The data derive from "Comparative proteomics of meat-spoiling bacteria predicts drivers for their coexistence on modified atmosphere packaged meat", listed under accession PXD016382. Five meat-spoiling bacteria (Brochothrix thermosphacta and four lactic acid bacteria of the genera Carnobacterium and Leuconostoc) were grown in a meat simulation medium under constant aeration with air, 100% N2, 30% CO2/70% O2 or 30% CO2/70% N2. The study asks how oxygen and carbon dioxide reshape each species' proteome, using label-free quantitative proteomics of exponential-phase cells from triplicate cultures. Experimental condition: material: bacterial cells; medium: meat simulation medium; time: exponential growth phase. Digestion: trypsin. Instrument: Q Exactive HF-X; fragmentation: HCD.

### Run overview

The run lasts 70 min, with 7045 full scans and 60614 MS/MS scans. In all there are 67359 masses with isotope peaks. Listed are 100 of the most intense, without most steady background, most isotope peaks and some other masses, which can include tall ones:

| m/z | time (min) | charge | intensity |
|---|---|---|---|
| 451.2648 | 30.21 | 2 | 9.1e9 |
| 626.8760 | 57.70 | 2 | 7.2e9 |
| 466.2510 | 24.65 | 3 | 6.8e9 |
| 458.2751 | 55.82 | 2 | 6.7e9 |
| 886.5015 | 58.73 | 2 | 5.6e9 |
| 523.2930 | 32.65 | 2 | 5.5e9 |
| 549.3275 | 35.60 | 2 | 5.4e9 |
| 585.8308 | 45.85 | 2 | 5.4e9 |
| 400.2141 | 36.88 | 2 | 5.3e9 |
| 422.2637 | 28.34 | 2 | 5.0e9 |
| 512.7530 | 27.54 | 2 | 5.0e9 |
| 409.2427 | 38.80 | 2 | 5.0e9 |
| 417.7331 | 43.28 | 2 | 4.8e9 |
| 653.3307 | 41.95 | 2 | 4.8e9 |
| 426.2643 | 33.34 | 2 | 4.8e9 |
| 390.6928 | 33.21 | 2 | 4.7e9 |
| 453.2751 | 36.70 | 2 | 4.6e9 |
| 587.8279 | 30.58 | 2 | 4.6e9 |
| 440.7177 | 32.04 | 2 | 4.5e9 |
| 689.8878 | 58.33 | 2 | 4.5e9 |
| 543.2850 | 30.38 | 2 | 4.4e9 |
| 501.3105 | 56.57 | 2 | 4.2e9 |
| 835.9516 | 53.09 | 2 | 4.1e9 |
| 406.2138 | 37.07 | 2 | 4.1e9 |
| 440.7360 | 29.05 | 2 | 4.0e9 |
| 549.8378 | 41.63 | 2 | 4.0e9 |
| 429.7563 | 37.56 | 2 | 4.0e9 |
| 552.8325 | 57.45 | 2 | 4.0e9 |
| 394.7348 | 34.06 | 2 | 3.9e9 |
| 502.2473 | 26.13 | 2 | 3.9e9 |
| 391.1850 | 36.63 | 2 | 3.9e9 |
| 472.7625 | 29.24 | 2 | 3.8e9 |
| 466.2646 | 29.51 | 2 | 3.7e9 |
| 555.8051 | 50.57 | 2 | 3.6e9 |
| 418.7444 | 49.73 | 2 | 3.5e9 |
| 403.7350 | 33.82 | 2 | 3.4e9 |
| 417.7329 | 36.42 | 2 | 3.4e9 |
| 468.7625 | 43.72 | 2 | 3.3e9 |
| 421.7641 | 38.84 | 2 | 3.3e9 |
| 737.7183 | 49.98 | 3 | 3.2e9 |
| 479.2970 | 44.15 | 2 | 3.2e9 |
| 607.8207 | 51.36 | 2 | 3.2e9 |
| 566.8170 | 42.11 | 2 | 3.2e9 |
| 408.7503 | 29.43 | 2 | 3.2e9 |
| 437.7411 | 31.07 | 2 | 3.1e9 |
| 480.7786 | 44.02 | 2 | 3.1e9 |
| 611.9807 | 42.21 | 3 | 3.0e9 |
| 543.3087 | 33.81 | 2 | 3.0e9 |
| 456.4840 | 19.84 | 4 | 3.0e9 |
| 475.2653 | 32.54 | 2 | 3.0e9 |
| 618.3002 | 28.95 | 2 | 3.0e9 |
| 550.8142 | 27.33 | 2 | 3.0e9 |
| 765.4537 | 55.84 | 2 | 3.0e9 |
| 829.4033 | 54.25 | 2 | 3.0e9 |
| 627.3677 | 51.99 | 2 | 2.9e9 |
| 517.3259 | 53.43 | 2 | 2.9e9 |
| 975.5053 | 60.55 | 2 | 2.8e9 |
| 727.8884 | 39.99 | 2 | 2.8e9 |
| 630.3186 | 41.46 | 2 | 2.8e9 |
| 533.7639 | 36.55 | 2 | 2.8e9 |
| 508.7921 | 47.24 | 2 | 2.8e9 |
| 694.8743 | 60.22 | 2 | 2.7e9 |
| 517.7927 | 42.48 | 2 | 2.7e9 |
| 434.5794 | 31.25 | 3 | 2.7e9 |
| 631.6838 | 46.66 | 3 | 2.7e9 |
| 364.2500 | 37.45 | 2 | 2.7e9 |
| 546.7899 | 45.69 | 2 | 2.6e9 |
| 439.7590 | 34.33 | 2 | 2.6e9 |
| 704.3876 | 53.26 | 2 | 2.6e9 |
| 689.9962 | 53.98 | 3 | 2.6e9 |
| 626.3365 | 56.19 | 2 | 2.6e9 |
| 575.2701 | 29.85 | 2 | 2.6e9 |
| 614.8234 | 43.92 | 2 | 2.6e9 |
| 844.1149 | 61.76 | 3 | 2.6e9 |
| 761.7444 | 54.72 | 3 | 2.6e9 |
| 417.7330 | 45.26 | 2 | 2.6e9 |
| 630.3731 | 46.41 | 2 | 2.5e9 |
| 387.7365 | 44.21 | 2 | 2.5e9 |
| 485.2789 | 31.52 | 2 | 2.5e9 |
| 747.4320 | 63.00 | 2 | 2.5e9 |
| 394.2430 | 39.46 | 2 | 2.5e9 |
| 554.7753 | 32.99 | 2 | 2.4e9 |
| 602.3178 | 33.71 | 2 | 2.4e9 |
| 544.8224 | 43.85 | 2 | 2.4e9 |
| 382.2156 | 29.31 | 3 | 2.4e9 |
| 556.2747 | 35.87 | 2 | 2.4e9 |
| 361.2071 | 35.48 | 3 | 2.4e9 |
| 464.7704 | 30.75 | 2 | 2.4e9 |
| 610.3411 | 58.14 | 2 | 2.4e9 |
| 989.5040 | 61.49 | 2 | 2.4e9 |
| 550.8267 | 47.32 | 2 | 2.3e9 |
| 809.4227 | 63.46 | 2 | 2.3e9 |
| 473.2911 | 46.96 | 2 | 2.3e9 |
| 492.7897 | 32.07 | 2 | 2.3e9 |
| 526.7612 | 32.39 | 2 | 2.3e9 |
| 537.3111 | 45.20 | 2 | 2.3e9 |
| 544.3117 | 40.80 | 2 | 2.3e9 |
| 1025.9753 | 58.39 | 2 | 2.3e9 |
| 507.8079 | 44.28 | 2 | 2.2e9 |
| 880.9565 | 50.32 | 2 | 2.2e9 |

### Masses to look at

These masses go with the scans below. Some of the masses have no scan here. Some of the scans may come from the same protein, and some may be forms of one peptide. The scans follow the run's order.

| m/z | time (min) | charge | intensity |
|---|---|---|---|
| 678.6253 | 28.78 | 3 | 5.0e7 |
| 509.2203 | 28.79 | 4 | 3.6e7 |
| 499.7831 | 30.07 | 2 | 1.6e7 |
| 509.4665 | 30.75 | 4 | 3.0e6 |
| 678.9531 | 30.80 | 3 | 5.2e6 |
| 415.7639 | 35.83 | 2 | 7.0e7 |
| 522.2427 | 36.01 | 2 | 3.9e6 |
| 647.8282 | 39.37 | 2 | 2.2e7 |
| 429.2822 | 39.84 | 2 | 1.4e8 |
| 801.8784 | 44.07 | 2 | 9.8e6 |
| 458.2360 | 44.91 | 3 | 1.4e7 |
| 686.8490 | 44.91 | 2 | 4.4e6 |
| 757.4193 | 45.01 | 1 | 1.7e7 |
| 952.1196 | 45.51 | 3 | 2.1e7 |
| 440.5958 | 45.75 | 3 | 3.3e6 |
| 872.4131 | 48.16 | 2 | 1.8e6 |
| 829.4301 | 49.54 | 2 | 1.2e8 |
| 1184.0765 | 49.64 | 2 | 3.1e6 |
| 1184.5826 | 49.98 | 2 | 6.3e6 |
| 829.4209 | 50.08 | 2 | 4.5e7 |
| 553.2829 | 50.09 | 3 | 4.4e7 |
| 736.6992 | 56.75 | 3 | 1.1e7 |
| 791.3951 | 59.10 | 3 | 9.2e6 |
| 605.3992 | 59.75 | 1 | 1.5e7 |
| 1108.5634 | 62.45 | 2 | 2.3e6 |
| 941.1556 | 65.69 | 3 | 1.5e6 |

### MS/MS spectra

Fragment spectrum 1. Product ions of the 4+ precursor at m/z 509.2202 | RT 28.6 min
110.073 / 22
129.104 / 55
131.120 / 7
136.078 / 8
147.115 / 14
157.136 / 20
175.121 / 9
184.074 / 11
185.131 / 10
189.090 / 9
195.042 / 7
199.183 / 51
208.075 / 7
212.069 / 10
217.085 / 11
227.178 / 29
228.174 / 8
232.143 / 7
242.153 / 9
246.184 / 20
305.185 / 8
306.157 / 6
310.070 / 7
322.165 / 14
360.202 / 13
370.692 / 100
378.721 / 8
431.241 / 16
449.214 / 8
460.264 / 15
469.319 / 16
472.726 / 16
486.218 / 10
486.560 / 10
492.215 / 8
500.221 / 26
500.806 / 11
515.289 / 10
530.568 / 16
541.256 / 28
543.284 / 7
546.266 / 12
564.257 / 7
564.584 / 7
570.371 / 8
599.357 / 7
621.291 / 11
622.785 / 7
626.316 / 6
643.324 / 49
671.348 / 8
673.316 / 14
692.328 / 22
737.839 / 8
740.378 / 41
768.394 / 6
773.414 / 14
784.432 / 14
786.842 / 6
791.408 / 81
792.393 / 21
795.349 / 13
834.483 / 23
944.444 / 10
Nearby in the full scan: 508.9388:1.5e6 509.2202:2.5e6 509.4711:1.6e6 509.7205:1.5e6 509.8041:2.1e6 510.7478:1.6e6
Fragment annotation:
| m/z | ion |
|---|---|
| 175.12 | y1 |
| 232.14 | y2 |
| 360.20 | y3 |
| 306.16 | y5(2+) |
| 944.44 | y8 |
| 472.73 | y8(2+) |
| 541.26 | y9(2+) |
| 622.79 | y10(2+) |
| 673.32 | y11(2+) |
| 449.21 | y11(3+) |
| 737.84 | y12(2+) |
| 795.35 | y13(2+) |
| 530.57 | y13(3+) |
| 564.26 | y14(3+) |
| 786.84 | y13-NH3(2+) |
| 212.07 | b2-NH3 |
| 110.07 | Imm-H |
| 136.08 | Imm-Y |
Possible sequences:
#1 NNDTDETYHGFENHQGR (confidence 0.99)

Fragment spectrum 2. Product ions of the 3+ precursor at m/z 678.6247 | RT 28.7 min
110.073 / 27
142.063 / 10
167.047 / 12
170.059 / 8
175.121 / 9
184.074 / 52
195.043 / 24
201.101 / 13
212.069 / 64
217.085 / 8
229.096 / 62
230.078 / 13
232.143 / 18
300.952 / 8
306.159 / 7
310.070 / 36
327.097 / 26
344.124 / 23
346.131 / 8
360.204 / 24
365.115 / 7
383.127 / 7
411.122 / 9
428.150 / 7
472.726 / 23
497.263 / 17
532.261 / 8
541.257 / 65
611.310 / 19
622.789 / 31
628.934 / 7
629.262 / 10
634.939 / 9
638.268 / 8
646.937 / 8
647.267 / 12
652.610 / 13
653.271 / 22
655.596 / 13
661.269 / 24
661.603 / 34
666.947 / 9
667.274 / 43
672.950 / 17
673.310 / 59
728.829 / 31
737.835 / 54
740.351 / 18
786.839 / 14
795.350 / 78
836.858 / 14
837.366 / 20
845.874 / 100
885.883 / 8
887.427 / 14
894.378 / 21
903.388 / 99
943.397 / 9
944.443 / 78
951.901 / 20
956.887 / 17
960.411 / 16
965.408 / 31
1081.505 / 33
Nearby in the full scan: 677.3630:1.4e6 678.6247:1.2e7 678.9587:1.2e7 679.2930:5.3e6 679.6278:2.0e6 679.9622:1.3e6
Same neutral mass as scan 1, at another charge and at about the same time. Shared peaks include that scan's y5(2+), y8, y8(2+), y9(2+), y10(2+), y11(2+), y12(2+) and y13(2+).
Fragment annotation:
| m/z | ion |
|---|---|
| 175.12 | y1 |
| 232.14 | y2 |
| 360.20 | y3 |
| 497.26 | y4 |
| 611.31 | y5 |
| 306.16 | y5(2+) |
| 740.35 | y6 |
| 887.43 | y7 |
| 944.44 | y8 |
| 472.73 | y8(2+) |
| 1081.51 | y9 |
| 541.26 | y9(2+) |
| 622.79 | y10(2+) |
| 673.31 | y11(2+) |
| 737.84 | y12(2+) |
| 795.35 | y13(2+) |
| 845.87 | y14(2+) |
| 903.39 | y15(2+) |
| 960.41 | y16(2+) |
| 229.10 | b2 |
| 344.12 | b3 |
| 728.83 | y12-H2O(2+) |
| 786.84 | y13-NH3(2+) |
| 837.37 | y14-NH3(2+) |
| 894.38 | y15-H2O(2+) |
| 951.90 | y16-NH3(2+) |
| 212.07 | b2-NH3 |
| 327.10 | b3-NH3 |
| 428.15 | b4-NH3 |
| 201.10 | a2 |
| 672.95 | precursor-NH3(3+) |
| 217.09 | internal DT |
| 230.08 | internal ND |
| 346.13 | internal TDE |
| 110.07 | Imm-H |
Possible sequences:
#1 NNDTDETYHGFENHQGR (confidence 0.99)

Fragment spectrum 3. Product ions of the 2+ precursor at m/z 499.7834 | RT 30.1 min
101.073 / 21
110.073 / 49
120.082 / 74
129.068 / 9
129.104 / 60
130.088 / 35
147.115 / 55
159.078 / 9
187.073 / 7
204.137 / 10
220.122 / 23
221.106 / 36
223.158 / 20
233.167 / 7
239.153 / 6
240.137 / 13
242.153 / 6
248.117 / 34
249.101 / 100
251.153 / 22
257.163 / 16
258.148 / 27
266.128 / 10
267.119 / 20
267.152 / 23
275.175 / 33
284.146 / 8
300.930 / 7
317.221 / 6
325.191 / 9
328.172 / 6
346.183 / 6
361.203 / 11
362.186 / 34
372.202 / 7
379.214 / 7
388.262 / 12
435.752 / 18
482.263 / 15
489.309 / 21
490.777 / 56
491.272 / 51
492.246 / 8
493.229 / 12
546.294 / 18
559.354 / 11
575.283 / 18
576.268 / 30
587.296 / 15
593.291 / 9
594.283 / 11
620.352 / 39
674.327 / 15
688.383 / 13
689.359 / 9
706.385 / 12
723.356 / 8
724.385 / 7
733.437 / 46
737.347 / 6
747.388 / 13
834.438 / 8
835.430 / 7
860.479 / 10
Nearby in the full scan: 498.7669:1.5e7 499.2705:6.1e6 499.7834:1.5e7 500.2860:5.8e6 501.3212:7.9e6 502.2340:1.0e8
Fragment annotation:
| m/z | ion |
|---|---|
| 147.12 | y1 |
| 275.18 | y2 |
| 388.26 | y3 |
| 489.31 | y4 |
| 620.35 | y5 |
| 733.44 | y6 |
| 435.75 | y7(2+) |
| 266.13 | b2 |
| 379.21 | b3 |
| 724.39 | b6 |
| 129.10 | y1-H2O |
| 130.09 | y1-NH3 |
| 257.16 | y2-H2O |
| 258.15 | y2-NH3 |
| 248.12 | b2-H2O |
| 249.10 | b2-NH3 |
| 361.20 | b3-H2O |
| 362.19 | b3-NH3 |
| 492.25 | b4-H2O |
| 493.23 | b4-NH3 |
| 593.29 | b5-H2O |
| 594.28 | b5-NH3 |
| 706.39 | b6-H2O |
| 834.44 | b7-H2O |
| 835.43 | b7-NH3 |
| 101.07 | a1 |
| 490.78 | precursor-H2O(2+) |
| 491.27 | precursor-NH3(2+) |
| 223.16 | internal HI-CO |
| 242.15 | internal LQ |
| 251.15 | internal HI |
| 328.17 | internal IMT-H2O |
| 346.18 | internal IMT |
| 110.07 | Imm-H |
Possible sequences:
#1 QHIMTLQK (confidence 0.99)

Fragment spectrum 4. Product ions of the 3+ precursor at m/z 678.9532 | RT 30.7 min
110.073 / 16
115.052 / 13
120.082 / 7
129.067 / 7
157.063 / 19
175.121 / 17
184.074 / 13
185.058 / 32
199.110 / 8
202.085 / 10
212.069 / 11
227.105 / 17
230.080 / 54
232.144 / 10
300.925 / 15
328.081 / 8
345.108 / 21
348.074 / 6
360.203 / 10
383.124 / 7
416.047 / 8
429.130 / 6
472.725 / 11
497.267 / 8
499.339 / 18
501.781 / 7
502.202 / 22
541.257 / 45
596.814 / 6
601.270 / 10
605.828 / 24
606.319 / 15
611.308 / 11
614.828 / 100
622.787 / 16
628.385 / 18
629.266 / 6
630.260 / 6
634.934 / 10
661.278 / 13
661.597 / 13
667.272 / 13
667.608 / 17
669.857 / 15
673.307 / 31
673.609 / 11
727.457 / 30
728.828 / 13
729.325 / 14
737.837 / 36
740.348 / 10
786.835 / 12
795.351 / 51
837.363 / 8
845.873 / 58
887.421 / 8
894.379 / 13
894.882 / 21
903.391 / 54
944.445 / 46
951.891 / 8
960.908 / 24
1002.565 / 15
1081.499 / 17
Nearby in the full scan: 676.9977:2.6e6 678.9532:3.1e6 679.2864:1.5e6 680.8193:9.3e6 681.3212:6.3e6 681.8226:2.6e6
Against scan 2, this peptide measures about 0.99 Da heavier. Shared peaks include scan 2's y9, y9(2+), y10(2+), y11(2+), y12(2+), y13(2+), y14(2+) and y15(2+). Moved by the same mass, divided by the ion's charge: scan 2's b2 to 230.08, b3 to 345.11, y16(2+) to 960.91.
Fragment annotation:
| m/z | ion |
|---|---|
| 175.12 | y1 |
| 232.14 | y2 |
| 360.20 | y3 |
| 497.27 | y4 |
| 611.31 | y5 |
| 740.35 | y6 |
| 887.42 | y7 |
| 944.45 | y8 |
| 472.73 | y8(2+) |
| 1081.50 | y9 |
| 541.26 | y9(2+) |
| 622.79 | y10(2+) |
| 673.31 | y11(2+) |
| 737.84 | y12(2+) |
| 795.35 | y13(2+) |
| 845.87 | y14(2+) |
| 903.39 | y15(2+) |
| 960.91 | y16(2+) |
| 230.08 | b2 |
| 345.11 | b3 |
| 728.83 | y12-H2O(2+) |
| 729.33 | y12-NH3(2+) |
| 786.84 | y13-NH3(2+) |
| 837.36 | y14-NH3(2+) |
| 894.38 | y15-H2O(2+) |
| 894.88 | y15-NH3(2+) |
| 951.89 | y16-H2O(2+) |
| 212.07 | b2-H2O |
| 328.08 | b3-NH3 |
| 429.13 | b4-NH3 |
| 202.09 | a2 |
| 110.07 | Imm-H |
| 120.08 | Imm-F |
Possible sequences:
#1 NN(+0.98)DTDETYHGFENHQGR (confidence 0.90)
#2 N(+0.98)NDTDETYHGFENHQGR (confidence 0.10)

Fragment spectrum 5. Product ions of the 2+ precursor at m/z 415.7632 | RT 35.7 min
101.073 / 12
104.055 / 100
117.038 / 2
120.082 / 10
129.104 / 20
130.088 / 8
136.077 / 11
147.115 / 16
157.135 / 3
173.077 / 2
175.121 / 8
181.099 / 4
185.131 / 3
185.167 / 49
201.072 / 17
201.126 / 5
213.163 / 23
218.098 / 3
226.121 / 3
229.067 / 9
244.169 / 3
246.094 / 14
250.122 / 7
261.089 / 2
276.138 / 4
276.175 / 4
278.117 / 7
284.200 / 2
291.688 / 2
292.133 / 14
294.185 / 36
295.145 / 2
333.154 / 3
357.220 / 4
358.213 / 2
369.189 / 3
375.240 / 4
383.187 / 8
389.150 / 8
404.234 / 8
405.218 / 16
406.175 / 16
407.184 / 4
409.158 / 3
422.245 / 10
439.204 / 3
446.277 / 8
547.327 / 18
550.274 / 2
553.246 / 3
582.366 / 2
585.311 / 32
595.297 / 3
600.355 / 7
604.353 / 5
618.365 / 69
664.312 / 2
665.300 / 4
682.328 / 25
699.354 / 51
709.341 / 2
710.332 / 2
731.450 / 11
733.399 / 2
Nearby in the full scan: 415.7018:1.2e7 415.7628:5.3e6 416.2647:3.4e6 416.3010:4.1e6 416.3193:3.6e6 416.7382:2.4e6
Fragment annotation:
| m/z | ion |
|---|---|
| 175.12 | y1 |
| 375.24 | y3 |
| 446.28 | y4 |
| 547.33 | y5 |
| 618.37 | y6 |
| 731.45 | y7 |
| 213.16 | b2 |
| 284.20 | b3 |
| 358.21 | y3-NH3 |
| 600.36 | y6-H2O |
| 357.22 | y7-H2O(2+) |
| 185.17 | a2 |
Possible sequences:
#1 VLATALSR (confidence 0.80)
#2 VIATNGKK (confidence 0.15)

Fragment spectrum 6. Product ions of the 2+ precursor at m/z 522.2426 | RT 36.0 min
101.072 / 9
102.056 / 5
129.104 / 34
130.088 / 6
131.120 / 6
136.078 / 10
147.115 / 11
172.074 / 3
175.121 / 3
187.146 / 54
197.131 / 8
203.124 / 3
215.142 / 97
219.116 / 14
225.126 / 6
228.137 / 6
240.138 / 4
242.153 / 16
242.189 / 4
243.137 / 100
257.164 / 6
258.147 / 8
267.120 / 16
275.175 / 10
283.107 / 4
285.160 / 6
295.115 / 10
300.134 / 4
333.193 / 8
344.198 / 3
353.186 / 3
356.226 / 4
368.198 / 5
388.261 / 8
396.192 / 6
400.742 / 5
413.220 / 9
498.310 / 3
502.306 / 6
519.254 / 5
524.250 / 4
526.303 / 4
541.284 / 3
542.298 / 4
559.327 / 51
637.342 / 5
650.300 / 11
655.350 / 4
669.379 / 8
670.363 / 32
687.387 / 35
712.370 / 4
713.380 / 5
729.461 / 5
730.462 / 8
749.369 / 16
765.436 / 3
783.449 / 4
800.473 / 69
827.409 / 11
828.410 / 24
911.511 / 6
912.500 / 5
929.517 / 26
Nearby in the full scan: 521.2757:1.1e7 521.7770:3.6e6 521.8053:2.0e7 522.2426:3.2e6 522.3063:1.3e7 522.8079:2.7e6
Fragment annotation:
| m/z | ion |
|---|---|
| 175.12 | y1 |
| 333.19 | y3 |
| 519.25 | y5 |
| 650.30 | y6 |
| 749.37 | y7 |
| 295.12 | b2 |
| 267.12 | a2 |
| 136.08 | Imm-Y |
Possible sequences:
#1 YMVMADGTR (confidence 0.70)
#2 something unlisted (confidence 0.30)

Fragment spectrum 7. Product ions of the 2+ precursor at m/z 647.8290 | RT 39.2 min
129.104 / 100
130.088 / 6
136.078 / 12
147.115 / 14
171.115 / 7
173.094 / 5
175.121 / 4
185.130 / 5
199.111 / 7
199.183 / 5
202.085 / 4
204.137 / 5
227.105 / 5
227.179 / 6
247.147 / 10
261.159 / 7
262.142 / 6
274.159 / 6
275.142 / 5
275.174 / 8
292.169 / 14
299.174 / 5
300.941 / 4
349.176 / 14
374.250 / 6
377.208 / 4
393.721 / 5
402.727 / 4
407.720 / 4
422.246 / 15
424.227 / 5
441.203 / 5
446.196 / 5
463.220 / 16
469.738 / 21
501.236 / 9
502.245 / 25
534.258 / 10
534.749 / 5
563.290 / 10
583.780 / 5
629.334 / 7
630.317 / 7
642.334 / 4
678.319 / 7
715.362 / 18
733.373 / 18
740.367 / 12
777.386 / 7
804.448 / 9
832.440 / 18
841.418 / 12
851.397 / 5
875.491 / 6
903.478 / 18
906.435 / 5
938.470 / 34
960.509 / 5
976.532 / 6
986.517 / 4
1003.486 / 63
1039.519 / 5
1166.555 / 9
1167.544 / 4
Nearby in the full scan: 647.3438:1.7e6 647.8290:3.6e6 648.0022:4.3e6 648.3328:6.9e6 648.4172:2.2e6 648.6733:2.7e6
Fragment annotation:
| m/z | ion |
|---|---|
| 147.12 | y1 |
| 377.21 | y3 |
| 563.29 | y4 |
| 678.32 | y5 |
| 777.39 | y6 |
| 906.44 | y7 |
| 1003.49 | y8 |
| 502.25 | y8(2+) |
| 1166.56 | y9 |
| 583.78 | y9(2+) |
| 292.17 | b2 |
| 129.10 | y1-H2O |
| 130.09 | y1-NH3 |
| 274.16 | b2-H2O |
| 275.14 | b2-NH3 |
| 501.24 | b4-NH3 |
| 441.20 | internal PEVD |
| 136.08 | Imm-Y |
Possible sequences:
#1 KYPEVDWTEK (confidence 0.99)

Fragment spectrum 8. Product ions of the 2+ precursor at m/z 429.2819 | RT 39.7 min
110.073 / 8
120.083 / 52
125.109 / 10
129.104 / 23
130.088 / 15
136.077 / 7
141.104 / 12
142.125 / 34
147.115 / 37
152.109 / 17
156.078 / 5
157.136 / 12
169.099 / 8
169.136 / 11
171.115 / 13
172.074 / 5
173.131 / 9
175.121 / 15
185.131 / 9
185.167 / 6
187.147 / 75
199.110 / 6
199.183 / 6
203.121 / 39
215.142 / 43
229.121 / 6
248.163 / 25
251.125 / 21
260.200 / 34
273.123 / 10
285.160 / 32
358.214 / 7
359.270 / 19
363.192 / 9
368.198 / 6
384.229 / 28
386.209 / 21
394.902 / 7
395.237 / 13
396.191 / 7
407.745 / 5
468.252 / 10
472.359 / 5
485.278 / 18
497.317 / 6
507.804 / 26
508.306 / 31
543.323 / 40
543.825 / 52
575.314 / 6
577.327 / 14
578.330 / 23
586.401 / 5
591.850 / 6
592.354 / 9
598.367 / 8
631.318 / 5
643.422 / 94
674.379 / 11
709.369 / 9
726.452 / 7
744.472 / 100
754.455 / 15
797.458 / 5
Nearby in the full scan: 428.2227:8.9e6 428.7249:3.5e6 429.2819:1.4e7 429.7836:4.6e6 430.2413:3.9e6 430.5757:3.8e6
Fragment annotation:
| m/z | ion |
|---|---|
| 147.12 | y1 |
| 260.20 | y2 |
| 359.27 | y3 |
| 472.36 | y4 |
| 586.40 | y5 |
| 643.42 | y6 |
| 744.47 | y7 |
| 215.14 | b2 |
| 386.21 | b4 |
| 598.37 | b6 |
| 129.10 | y1-H2O |
| 130.09 | y1-NH3 |
| 368.20 | b4-H2O |
| 187.15 | a2 |
| 358.21 | a4 |
| 273.12 | internal TGN |
| 285.16 | internal GNI |
| 384.23 | internal GNIV |
Possible sequences:
#1 LTGNIVIK (confidence 0.99)

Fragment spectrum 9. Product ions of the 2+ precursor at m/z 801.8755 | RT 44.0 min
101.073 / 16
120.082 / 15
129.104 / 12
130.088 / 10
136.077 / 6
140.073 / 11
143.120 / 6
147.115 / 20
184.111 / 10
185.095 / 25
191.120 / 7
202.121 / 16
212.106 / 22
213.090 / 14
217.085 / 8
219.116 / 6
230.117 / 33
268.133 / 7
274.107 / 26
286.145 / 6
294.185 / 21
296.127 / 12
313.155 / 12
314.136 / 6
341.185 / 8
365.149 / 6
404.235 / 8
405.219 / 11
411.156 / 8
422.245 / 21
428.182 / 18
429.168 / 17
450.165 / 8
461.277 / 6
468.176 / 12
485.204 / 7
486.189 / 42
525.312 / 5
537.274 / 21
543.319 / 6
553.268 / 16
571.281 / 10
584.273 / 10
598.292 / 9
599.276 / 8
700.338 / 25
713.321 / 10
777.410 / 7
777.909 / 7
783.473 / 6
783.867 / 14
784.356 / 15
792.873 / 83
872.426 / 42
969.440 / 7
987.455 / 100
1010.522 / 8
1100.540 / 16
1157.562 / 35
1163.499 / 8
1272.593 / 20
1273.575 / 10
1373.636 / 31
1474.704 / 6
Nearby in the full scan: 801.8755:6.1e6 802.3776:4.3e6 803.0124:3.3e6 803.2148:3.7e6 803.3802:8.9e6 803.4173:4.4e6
Fragment annotation:
| m/z | ion |
|---|---|
| 147.12 | y1 |
| 294.19 | y2 |
| 422.25 | y3 |
| 537.27 | y4 |
| 700.34 | y5 |
| 872.43 | y7 |
| 987.46 | y8 |
| 1100.54 | y9 |
| 1157.56 | y10 |
| 1272.59 | y11 |
| 1373.64 | y12 |
| 230.12 | b2 |
| 129.10 | y1-H2O |
| 130.09 | y1-NH3 |
| 404.24 | y3-H2O |
| 405.22 | y3-NH3 |
| 969.44 | y8-H2O |
| 212.11 | b2-H2O |
| 213.09 | b2-NH3 |
| 313.16 | b3-H2O |
| 314.14 | b3-NH3 |
| 428.18 | b4-H2O |
| 429.17 | b4-NH3 |
| 485.20 | b5-H2O |
| 486.19 | b5-NH3 |
| 598.29 | b6-H2O |
| 599.28 | b6-NH3 |
| 713.32 | b7-H2O |
| 784.36 | b8-H2O |
| 1163.50 | b11-H2O |
| 101.07 | a1 |
| 202.12 | a2 |
| 792.87 | precursor-H2O(2+) |
| 217.09 | internal TD |
| 274.11 | internal TDG |
| 286.15 | internal DGI |
| 120.08 | Imm-F |
| 136.08 | Imm-Y |
Possible sequences:
#1 QTTDGIDATYDQFK (confidence 0.99)

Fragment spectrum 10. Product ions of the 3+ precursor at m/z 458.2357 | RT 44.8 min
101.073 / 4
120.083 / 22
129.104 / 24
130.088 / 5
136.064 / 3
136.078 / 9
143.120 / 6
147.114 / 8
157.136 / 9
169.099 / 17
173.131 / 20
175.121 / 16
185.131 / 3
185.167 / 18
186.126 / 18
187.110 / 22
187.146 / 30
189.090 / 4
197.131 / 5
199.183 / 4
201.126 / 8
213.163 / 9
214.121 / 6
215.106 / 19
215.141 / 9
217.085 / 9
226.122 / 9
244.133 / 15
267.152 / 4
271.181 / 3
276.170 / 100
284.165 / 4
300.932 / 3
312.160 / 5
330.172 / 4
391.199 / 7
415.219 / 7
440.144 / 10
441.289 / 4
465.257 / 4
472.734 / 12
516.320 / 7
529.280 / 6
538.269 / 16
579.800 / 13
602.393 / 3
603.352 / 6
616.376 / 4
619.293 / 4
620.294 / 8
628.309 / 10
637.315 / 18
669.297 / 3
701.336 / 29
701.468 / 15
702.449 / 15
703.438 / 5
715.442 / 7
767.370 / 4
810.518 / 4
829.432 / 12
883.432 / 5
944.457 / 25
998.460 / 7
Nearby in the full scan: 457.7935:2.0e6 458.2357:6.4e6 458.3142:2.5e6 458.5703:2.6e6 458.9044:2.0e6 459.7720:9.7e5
Fragment annotation:
| m/z | ion |
|---|---|
| 175.12 | y1 |
| 276.17 | y2 |
| 391.20 | y3 |
| 538.27 | y4 |
| 701.34 | y5 |
| 829.43 | y6 |
| 415.22 | y6(2+) |
| 944.46 | y7 |
| 472.73 | y7(2+) |
| 529.28 | y8(2+) |
| 579.80 | y9(2+) |
| 637.32 | y10(2+) |
| 215.11 | b2 |
| 628.31 | y10-H2O(2+) |
| 187.11 | a2 |
| 187.15 | internal TI-CO |
| 189.09 | internal DT-CO |
| 197.13 | internal TI-H2O |
| 215.14 | internal TI |
| 217.09 | internal DT |
| 244.13 | internal DK |
| 312.16 | internal DTI-H2O |
| 330.17 | internal DTI |
| 120.08 | Imm-F |
| 136.08 | Imm-Y |
Possible sequences:
#1 VDTIDKYFDTR (confidence 0.99)

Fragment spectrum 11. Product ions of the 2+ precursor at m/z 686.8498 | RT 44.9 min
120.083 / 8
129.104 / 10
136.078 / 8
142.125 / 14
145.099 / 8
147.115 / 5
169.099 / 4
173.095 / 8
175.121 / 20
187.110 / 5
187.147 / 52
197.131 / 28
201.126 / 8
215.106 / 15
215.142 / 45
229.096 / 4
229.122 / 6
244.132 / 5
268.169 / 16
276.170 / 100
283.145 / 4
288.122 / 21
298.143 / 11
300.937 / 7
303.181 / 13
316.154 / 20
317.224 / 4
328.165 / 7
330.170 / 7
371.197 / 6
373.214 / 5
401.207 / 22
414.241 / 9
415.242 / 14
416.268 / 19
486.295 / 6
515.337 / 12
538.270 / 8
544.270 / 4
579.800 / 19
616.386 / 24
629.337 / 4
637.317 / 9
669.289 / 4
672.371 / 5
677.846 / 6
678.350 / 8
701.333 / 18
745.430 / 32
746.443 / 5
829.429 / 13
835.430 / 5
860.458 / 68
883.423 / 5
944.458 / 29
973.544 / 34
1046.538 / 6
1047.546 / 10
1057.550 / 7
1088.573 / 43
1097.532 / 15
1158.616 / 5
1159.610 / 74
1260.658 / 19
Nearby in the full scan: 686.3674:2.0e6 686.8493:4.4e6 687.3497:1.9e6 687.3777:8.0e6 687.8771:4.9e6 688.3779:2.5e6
The same neutral mass as scan 10, at another charge and at about the same time. Shared peaks include scan 10's y1, y2, y4, y5, y6, y7, y9(2+) and y10(2+).
Fragment annotation:
| m/z | ion |
|---|---|
| 175.12 | y1 |
| 276.17 | y2 |
| 538.27 | y4 |
| 701.33 | y5 |
| 829.43 | y6 |
| 944.46 | y7 |
| 1057.55 | y8 |
| 579.80 | y9(2+) |
| 637.32 | y10(2+) |
| 215.11 | b2 |
| 316.15 | b3 |
| 544.27 | b5 |
| 672.37 | b6 |
| 835.43 | b7 |
| 1097.53 | b9 |
| 298.14 | b3-H2O |
| 187.11 | a2 |
| 677.85 | precursor-H2O(2+) |
| 330.17 | internal DTI |
| 120.08 | Imm-F |
| 136.08 | Imm-Y |
| 678.35 | precursor-H2O(2+)+i |
Possible sequences:
#1 VDTIDKYFDTR (confidence 0.99)
Probable second peptide in the scan: ITADLDETVIQR, 2+, precursor 687.38. Ions: b2 215.14, y2 303.18, b4 401.21, y3 416.27, y4 515.34, y5 616.39, y6 745.43, y7 860.46, y8 973.54, y9 1088.57, y10 1159.61, y11 1260.66

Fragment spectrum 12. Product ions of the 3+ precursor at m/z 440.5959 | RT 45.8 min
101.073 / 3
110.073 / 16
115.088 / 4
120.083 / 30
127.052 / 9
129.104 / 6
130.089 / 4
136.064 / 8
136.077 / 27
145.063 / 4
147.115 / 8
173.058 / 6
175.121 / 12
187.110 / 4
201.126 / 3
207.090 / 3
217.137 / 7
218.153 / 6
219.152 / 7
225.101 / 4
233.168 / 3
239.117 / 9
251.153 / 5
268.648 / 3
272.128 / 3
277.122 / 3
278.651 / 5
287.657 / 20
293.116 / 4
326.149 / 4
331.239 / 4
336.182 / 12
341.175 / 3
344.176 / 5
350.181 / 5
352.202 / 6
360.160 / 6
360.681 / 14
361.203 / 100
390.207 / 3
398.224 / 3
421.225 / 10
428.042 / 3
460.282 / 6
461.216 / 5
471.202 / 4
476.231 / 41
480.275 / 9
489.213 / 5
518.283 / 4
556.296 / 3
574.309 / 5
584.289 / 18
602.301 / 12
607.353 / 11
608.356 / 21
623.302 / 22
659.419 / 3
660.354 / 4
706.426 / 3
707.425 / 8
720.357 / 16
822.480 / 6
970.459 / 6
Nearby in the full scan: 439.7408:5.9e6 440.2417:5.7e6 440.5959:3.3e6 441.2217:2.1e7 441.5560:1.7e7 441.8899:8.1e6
Fragment annotation:
| m/z | ion |
|---|---|
| 147.12 | y1 |
| 659.42 | y6 |
| 822.48 | y7 |
| 480.28 | y8(2+) |
| 660.35 | b5 |
| 129.10 | y1-H2O |
| 130.09 | y1-NH3 |
| 219.15 | a2 |
| 110.07 | Imm-H |
| 120.08 | Imm-F |
| 136.08 | Imm-Y |
Possible sequences:
#1 VFLHYVVNVTK picked at isotope +1 (confidence 0.65)
#2 something unlisted (confidence 0.35)

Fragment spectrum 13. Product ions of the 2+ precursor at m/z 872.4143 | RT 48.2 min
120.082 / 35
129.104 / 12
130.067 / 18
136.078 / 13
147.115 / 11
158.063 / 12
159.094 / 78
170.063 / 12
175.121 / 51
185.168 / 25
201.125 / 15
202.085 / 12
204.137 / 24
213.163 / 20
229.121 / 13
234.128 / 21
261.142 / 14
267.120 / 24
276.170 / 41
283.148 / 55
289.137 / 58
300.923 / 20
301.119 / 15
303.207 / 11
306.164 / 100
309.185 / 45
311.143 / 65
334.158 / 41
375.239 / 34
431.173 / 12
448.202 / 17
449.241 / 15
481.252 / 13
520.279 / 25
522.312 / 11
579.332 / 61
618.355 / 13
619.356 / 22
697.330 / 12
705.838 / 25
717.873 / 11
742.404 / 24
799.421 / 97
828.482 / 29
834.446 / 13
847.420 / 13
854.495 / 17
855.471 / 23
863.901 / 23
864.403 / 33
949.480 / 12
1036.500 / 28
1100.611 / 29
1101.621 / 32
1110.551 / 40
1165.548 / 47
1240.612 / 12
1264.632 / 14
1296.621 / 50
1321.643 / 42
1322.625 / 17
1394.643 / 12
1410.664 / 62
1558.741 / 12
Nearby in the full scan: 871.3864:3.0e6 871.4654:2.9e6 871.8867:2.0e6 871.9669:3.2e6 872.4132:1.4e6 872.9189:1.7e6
Fragment annotation: no assignments
Possible sequences: no confident match

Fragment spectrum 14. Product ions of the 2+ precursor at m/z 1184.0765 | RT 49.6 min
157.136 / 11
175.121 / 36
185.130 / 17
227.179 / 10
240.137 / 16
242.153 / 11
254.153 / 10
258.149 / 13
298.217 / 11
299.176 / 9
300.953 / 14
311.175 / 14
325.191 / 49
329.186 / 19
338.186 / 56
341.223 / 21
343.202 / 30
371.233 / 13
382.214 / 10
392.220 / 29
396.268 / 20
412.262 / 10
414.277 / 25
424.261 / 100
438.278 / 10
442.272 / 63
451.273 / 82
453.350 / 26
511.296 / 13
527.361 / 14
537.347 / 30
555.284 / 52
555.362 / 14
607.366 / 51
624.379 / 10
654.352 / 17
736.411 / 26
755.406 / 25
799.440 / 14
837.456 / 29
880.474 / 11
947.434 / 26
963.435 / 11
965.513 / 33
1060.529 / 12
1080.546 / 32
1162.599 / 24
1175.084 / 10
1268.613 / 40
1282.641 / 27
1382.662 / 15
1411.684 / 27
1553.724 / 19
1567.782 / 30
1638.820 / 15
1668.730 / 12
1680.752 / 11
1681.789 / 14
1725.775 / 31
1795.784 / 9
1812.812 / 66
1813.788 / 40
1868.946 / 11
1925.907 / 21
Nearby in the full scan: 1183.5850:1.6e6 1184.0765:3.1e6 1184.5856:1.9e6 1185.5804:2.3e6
Fragment annotation:
| m/z | ion |
|---|---|
| 175.12 | y1 |
| 338.19 | y2 |
| 451.27 | y3 |
| 607.37 | y5 |
| 736.41 | y6 |
| 837.46 | y7 |
| 965.51 | y8 |
| 1080.55 | y9 |
| 1268.61 | y11 |
| 1382.66 | y12 |
| 1553.72 | y14 |
| 1725.78 | y16 |
| 1812.81 | y17 |
| 1925.91 | y18 |
| 185.13 | b2 |
| 242.15 | b3 |
| 343.20 | b4 |
| 442.27 | b5 |
| 555.36 | b6 |
| 1795.78 | y17-NH3 |
| 325.19 | b4-H2O |
| 424.26 | b5-H2O |
| 537.35 | b6-H2O |
| 624.38 | b7-H2O |
| 157.14 | a2 |
| 414.28 | a5 |
| 527.36 | a6 |
| 1175.08 | precursor-H2O(2+) |
| 240.14 | internal GTV-H2O |
| 258.15 | internal GTV |
| 371.23 | internal LGTV |
Possible sequences:
#1 ALGTVISGN(+0.98)GNNGMDQTEGVIYR (confidence 0.98)

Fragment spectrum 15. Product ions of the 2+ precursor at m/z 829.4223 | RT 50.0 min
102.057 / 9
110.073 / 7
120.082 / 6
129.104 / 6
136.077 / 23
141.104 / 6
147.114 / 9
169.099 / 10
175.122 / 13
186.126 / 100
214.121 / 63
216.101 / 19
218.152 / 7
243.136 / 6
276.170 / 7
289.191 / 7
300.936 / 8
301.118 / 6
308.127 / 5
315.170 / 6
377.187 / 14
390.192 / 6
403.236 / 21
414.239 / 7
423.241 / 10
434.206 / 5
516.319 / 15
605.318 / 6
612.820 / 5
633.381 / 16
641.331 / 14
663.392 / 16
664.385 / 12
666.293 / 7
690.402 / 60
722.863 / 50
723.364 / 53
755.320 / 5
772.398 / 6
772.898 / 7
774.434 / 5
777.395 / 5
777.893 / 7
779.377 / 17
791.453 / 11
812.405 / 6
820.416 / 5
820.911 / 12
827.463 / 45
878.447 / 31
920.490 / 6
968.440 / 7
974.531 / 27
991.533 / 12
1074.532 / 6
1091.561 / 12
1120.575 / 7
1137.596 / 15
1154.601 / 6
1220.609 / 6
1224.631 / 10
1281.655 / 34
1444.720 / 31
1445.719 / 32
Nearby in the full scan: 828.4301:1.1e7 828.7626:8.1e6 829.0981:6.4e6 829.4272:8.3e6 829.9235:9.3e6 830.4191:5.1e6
Fragment annotation:
| m/z | ion |
|---|---|
| 175.12 | y1 |
| 276.17 | y2 |
| 423.24 | y3 |
| 633.38 | y5 |
| 690.40 | y6 |
| 827.46 | y7 |
| 414.24 | y7(2+) |
| 974.53 | y8 |
| 1137.60 | y9 |
| 1224.63 | y10 |
| 612.82 | y10(2+) |
| 1281.66 | y11 |
| 641.33 | y11(2+) |
| 1444.72 | y12 |
| 722.86 | y12(2+) |
| 772.40 | y13(2+) |
| 214.12 | b2 |
| 377.19 | b3 |
| 434.21 | b4 |
| 968.44 | b8 |
| 1120.58 | y9-NH3 |
| 666.29 | b6-H2O |
| 186.13 | a2 |
| 820.42 | precursor-H2O(2+) |
| 820.91 | precursor-NH3(2+) |
| 308.13 | internal YGS |
| 110.07 | Imm-H |
| 120.08 | Imm-F |
| 136.08 | Imm-Y |
| 723.36 | y12(2+)+i |
| 772.90 | y13(2+)+i |
| 1445.72 | y12+i |
Possible sequences:
#1 NVYGSYFHGPIFTR (confidence 0.99)

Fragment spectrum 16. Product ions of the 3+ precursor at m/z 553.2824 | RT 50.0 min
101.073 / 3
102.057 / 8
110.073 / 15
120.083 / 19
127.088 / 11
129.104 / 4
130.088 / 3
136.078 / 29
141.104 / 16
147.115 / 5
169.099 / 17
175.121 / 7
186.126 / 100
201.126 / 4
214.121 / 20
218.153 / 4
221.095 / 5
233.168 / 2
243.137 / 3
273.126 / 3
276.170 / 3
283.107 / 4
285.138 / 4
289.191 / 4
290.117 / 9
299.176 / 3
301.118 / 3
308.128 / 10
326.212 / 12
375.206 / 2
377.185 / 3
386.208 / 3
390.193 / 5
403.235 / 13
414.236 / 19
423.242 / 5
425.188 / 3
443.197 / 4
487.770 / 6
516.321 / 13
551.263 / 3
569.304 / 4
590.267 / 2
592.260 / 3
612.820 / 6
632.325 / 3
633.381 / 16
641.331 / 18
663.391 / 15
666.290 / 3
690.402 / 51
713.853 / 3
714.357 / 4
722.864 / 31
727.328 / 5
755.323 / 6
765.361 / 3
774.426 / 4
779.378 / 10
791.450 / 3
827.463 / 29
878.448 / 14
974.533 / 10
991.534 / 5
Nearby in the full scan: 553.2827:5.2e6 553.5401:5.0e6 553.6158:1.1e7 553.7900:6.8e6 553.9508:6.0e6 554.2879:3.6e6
Same neutral mass as scan 15, in a different charge state and at about the same time. Recurring here: that scan's y5, y6, y7, y7(2+), y8, y10(2+), y11(2+) and y12(2+).
Fragment annotation:
| m/z | ion |
|---|---|
| 175.12 | y1 |
| 276.17 | y2 |
| 423.24 | y3 |
| 633.38 | y5 |
| 690.40 | y6 |
| 827.46 | y7 |
| 414.24 | y7(2+) |
| 974.53 | y8 |
| 487.77 | y8(2+) |
| 569.30 | y9(2+) |
| 612.82 | y10(2+) |
| 641.33 | y11(2+) |
| 722.86 | y12(2+) |
| 214.12 | b2 |
| 377.19 | b3 |
| 632.33 | y11-H2O(2+) |
| 713.85 | y12-H2O(2+) |
| 714.36 | y12-NH3(2+) |
| 186.13 | a2 |
| 221.10 | internal YG |
| 285.14 | internal FH |
| 290.12 | internal YGS-H2O |
| 308.13 | internal YGS |
| 110.07 | Imm-H |
| 120.08 | Imm-F |
| 136.08 | Imm-Y |
Possible sequences:
#1 NVYGSYFHGPIFTR (confidence 0.99)
Probable second peptide in the scan: LGEHNIDVLEGNEQFINAAK, 4+, precursor 553.54. Ions: y1 147.12, y2 218.15, y3 289.19, y4 403.24, y5 516.32, b5 551.26, y6 663.39, b7 779.38, y7 791.45, b8 878.45, b9 991.53

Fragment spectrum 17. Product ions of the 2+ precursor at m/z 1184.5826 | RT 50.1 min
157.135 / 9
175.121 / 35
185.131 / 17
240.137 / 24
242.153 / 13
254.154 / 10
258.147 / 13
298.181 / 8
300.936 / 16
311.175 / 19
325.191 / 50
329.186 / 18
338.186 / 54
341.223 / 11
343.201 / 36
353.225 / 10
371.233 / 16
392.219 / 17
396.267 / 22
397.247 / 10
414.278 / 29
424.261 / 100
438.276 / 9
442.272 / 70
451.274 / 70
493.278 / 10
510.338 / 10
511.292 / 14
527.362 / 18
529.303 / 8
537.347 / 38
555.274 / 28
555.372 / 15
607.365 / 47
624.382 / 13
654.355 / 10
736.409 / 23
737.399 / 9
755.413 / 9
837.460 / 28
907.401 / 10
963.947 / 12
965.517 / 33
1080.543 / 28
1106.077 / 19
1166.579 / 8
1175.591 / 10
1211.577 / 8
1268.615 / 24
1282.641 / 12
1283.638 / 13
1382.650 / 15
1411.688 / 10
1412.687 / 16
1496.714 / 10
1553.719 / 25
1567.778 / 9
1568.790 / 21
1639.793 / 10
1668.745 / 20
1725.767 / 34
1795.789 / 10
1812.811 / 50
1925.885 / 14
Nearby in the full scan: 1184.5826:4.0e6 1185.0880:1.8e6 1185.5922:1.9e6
Fragment annotation:
| m/z | ion |
|---|---|
| 175.12 | y1 |
| 338.19 | y2 |
| 451.27 | y3 |
| 607.37 | y5 |
| 736.41 | y6 |
| 837.46 | y7 |
| 965.52 | y8 |
| 1080.54 | y9 |
| 1211.58 | y10 |
| 1268.62 | y11 |
| 1382.65 | y12 |
| 1496.71 | y13 |
| 1553.72 | y14 |
| 1668.75 | y15 |
| 1725.77 | y16 |
| 1812.81 | y17 |
| 1925.89 | y18 |
| 185.13 | b2 |
| 242.15 | b3 |
| 343.20 | b4 |
| 442.27 | b5 |
| 1795.79 | y17-NH3 |
| 325.19 | b4-H2O |
| 424.26 | b5-H2O |
| 537.35 | b6-H2O |
| 624.38 | b7-H2O |
| 157.14 | a2 |
| 414.28 | a5 |
| 240.14 | internal GTV-H2O |
| 258.15 | internal GTV |
| 371.23 | internal LGTV |
Possible sequences:
#1 ALGTVISGN(+0.98)GNNGMDQTEGVIYR picked at isotope +1 (confidence 0.90)

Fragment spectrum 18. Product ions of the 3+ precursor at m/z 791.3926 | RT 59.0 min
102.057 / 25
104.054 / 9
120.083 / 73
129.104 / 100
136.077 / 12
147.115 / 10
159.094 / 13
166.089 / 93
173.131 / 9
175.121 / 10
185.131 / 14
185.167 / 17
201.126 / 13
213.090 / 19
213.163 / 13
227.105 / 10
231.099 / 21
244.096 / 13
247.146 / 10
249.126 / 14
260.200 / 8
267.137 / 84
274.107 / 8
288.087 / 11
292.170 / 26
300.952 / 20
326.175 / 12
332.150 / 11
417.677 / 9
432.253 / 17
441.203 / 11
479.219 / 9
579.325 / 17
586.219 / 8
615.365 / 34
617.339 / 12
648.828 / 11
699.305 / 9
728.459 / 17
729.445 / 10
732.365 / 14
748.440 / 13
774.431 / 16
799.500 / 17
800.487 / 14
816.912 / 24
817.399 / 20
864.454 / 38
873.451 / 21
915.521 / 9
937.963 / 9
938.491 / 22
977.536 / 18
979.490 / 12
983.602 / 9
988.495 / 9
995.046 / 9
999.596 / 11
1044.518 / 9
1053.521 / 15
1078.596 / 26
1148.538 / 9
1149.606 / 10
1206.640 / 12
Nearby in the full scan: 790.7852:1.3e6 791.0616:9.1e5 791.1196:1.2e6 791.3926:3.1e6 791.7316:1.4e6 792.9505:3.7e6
Fragment annotation:
| m/z | ion |
|---|---|
| 166.09 | y1 |
| 267.14 | y2 |
| 292.17 | b2 |
| 617.34 | b5 |
| 732.37 | b6 |
| 1148.54 | b9 |
| 816.91 | b13(2+) |
| 873.45 | b14(2+) |
| 937.96 | b15(2+) |
| 988.50 | b16(2+) |
| 249.13 | y2-H2O |
| 479.22 | y4-H2O |
| 864.45 | b14-H2O(2+) |
| 979.49 | b16-H2O(2+) |
| 1044.52 | b17-NH3(2+) |
| 326.18 | internal PEV |
| 332.15 | internal TET |
| 441.20 | internal PEVD |
| 102.06 | Imm-E |
| 120.08 | Imm-F |
| 136.08 | Imm-Y |
| 159.09 | Imm-W |
Possible sequences:
#1 KYPEVDWTEKLDQIETETF picked at isotope +1 (confidence 0.99)

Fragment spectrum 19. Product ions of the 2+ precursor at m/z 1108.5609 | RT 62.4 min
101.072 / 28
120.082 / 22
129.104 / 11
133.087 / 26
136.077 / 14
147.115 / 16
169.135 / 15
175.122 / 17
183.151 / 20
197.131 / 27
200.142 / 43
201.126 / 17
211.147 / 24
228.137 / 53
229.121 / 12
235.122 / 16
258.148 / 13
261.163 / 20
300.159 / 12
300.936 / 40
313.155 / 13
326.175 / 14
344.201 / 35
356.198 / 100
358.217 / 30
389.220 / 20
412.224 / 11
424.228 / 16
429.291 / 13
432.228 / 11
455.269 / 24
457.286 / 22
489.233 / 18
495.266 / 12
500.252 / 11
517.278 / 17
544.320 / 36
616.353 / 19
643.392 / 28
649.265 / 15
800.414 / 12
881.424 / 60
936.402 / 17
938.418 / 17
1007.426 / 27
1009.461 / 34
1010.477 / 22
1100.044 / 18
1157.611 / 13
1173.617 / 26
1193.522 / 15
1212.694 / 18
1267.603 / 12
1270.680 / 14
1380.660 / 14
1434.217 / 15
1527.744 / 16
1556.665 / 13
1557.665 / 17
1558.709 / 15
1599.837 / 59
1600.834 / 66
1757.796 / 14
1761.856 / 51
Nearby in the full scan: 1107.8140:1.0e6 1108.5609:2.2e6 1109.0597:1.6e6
Fragment annotation:
| m/z | ion |
|---|---|
| 147.12 | y1 |
| 389.22 | y3 |
| 517.28 | y4 |
| 616.35 | y5 |
| 1267.60 | y10 |
| 1380.66 | y11 |
| 1527.74 | y12 |
| 1761.86 | y14 |
| 881.42 | y14(2+) |
| 228.14 | b2 |
| 356.20 | b3 |
| 455.27 | b4 |
| 129.10 | y1-H2O |
| 258.15 | y2-NH3 |
| 500.25 | y4-NH3 |
| 200.14 | a2 |
| 1100.04 | precursor-NH3(2+) |
| 101.07 | Imm-Q |
| 120.08 | Imm-F |
Possible sequences:
#1 NIQVPHFLEEMFDVQNQK (confidence 0.99)

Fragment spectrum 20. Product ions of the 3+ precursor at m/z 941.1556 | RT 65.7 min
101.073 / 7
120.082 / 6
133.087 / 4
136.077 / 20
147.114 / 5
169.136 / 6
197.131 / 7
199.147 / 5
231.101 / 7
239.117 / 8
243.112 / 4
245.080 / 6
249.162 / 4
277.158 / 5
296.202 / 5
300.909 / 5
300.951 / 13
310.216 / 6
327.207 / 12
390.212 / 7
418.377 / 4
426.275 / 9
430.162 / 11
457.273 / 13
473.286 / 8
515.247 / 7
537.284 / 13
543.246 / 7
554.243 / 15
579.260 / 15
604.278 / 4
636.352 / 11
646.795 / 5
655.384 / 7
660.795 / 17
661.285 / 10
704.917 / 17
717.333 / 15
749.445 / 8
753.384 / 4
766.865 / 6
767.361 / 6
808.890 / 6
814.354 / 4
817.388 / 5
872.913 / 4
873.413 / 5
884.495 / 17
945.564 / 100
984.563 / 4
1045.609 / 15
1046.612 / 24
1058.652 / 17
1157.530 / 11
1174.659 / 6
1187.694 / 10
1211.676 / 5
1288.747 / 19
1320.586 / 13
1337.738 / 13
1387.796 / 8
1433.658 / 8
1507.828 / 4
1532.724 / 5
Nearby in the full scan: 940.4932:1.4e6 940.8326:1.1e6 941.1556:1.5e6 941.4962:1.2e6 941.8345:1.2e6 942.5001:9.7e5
Fragment annotation: no assignments
Possible sequences: no peptide assigned
A peptide near this m/z would explain some peaks: THWEPYTNQYLVTELPVLVFGTGR, 3+, precursor 940.83. Ions: y4 390.21, b6 814.35, y13 1387.80, b11 1433.66, b12 1532.72

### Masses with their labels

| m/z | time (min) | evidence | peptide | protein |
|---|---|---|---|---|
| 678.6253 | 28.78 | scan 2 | NNDTDETYHGFENHQGR | gatD |
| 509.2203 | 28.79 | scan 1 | NNDTDETYHGFENHQGR | gatD |
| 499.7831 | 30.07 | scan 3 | QHIMTLQK | Nuclear transport factor 2 family protein (A0ABM9V595) |
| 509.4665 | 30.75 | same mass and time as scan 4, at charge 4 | NN(+0.98)DTDETYHGFENHQGR (site uncertain) | gatD |
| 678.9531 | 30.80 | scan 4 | NN(+0.98)DTDETYHGFENHQGR (site uncertain) | gatD |
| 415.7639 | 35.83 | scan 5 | VLATALSR (uncertain) | gatD, if the peptide is right |
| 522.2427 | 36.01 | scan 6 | YMVMADGTR (uncertain) | gatD, if the peptide is right |
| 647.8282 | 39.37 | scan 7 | KYPEVDWTEK | gatD |
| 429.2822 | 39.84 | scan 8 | LTGNIVIK | gatD |
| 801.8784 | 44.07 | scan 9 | QTTDGIDATYDQFK | Nuclear transport factor 2 family protein (A0ABM9V595) |
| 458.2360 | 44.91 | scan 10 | VDTIDKYFDTR | Nuclear transport factor 2 family protein (A0ABM9V595) |
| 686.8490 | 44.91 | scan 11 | VDTIDKYFDTR | Nuclear transport factor 2 family protein (A0ABM9V595) |
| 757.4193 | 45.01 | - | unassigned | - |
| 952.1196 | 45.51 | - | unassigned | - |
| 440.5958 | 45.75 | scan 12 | VFLHYVVNVTK picked at isotope +1 (uncertain) | Nuclear transport factor 2 family protein (A0ABM9V595), if the peptide is right |
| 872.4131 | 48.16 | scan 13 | unassigned | - |
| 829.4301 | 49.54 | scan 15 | NVYGSYFHGPIFTR | gatD |
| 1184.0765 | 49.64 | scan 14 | ALGTVISGN(+0.98)GNNGMDQTEGVIYR | gatD |
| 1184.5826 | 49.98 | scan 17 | ALGTVISGN(+0.98)GNNGMDQTEGVIYR picked at isotope +1 | gatD |
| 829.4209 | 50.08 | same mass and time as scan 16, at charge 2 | NVYGSYFHGPIFTR | gatD |
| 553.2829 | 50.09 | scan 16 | NVYGSYFHGPIFTR | gatD |
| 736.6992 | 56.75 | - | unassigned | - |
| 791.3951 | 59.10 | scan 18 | KYPEVDWTEKLDQIETETF picked at isotope +1 | gatD |
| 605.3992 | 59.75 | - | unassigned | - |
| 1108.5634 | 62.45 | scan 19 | NIQVPHFLEEMFDVQNQK | Nuclear transport factor 2 family protein (A0ABM9V595) |
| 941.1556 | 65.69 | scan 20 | unassigned | - |

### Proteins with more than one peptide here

- Scans 1, 2, 4, 7, 8, 14, 15, 16, 17 and 18: 6 peptides of Lipid II isoglutaminyl synthase (glutamine-hydrolyzing) subunit GatD (gatD, A0ABP2B7R9). These scans cover residues 140-164, 173-209 and 225-243 of its 243 residues. Scans 5 and 6 may belong here too.
- Scans 3, 9, 10, 11 and 19: 4 peptides of Nuclear transport factor 2 family protein (C122C_0711, A0ABM9V595). These scans cover residues 23-33, 36-57 and 61-78 of its 138 residues. Scan 12 may belong here too.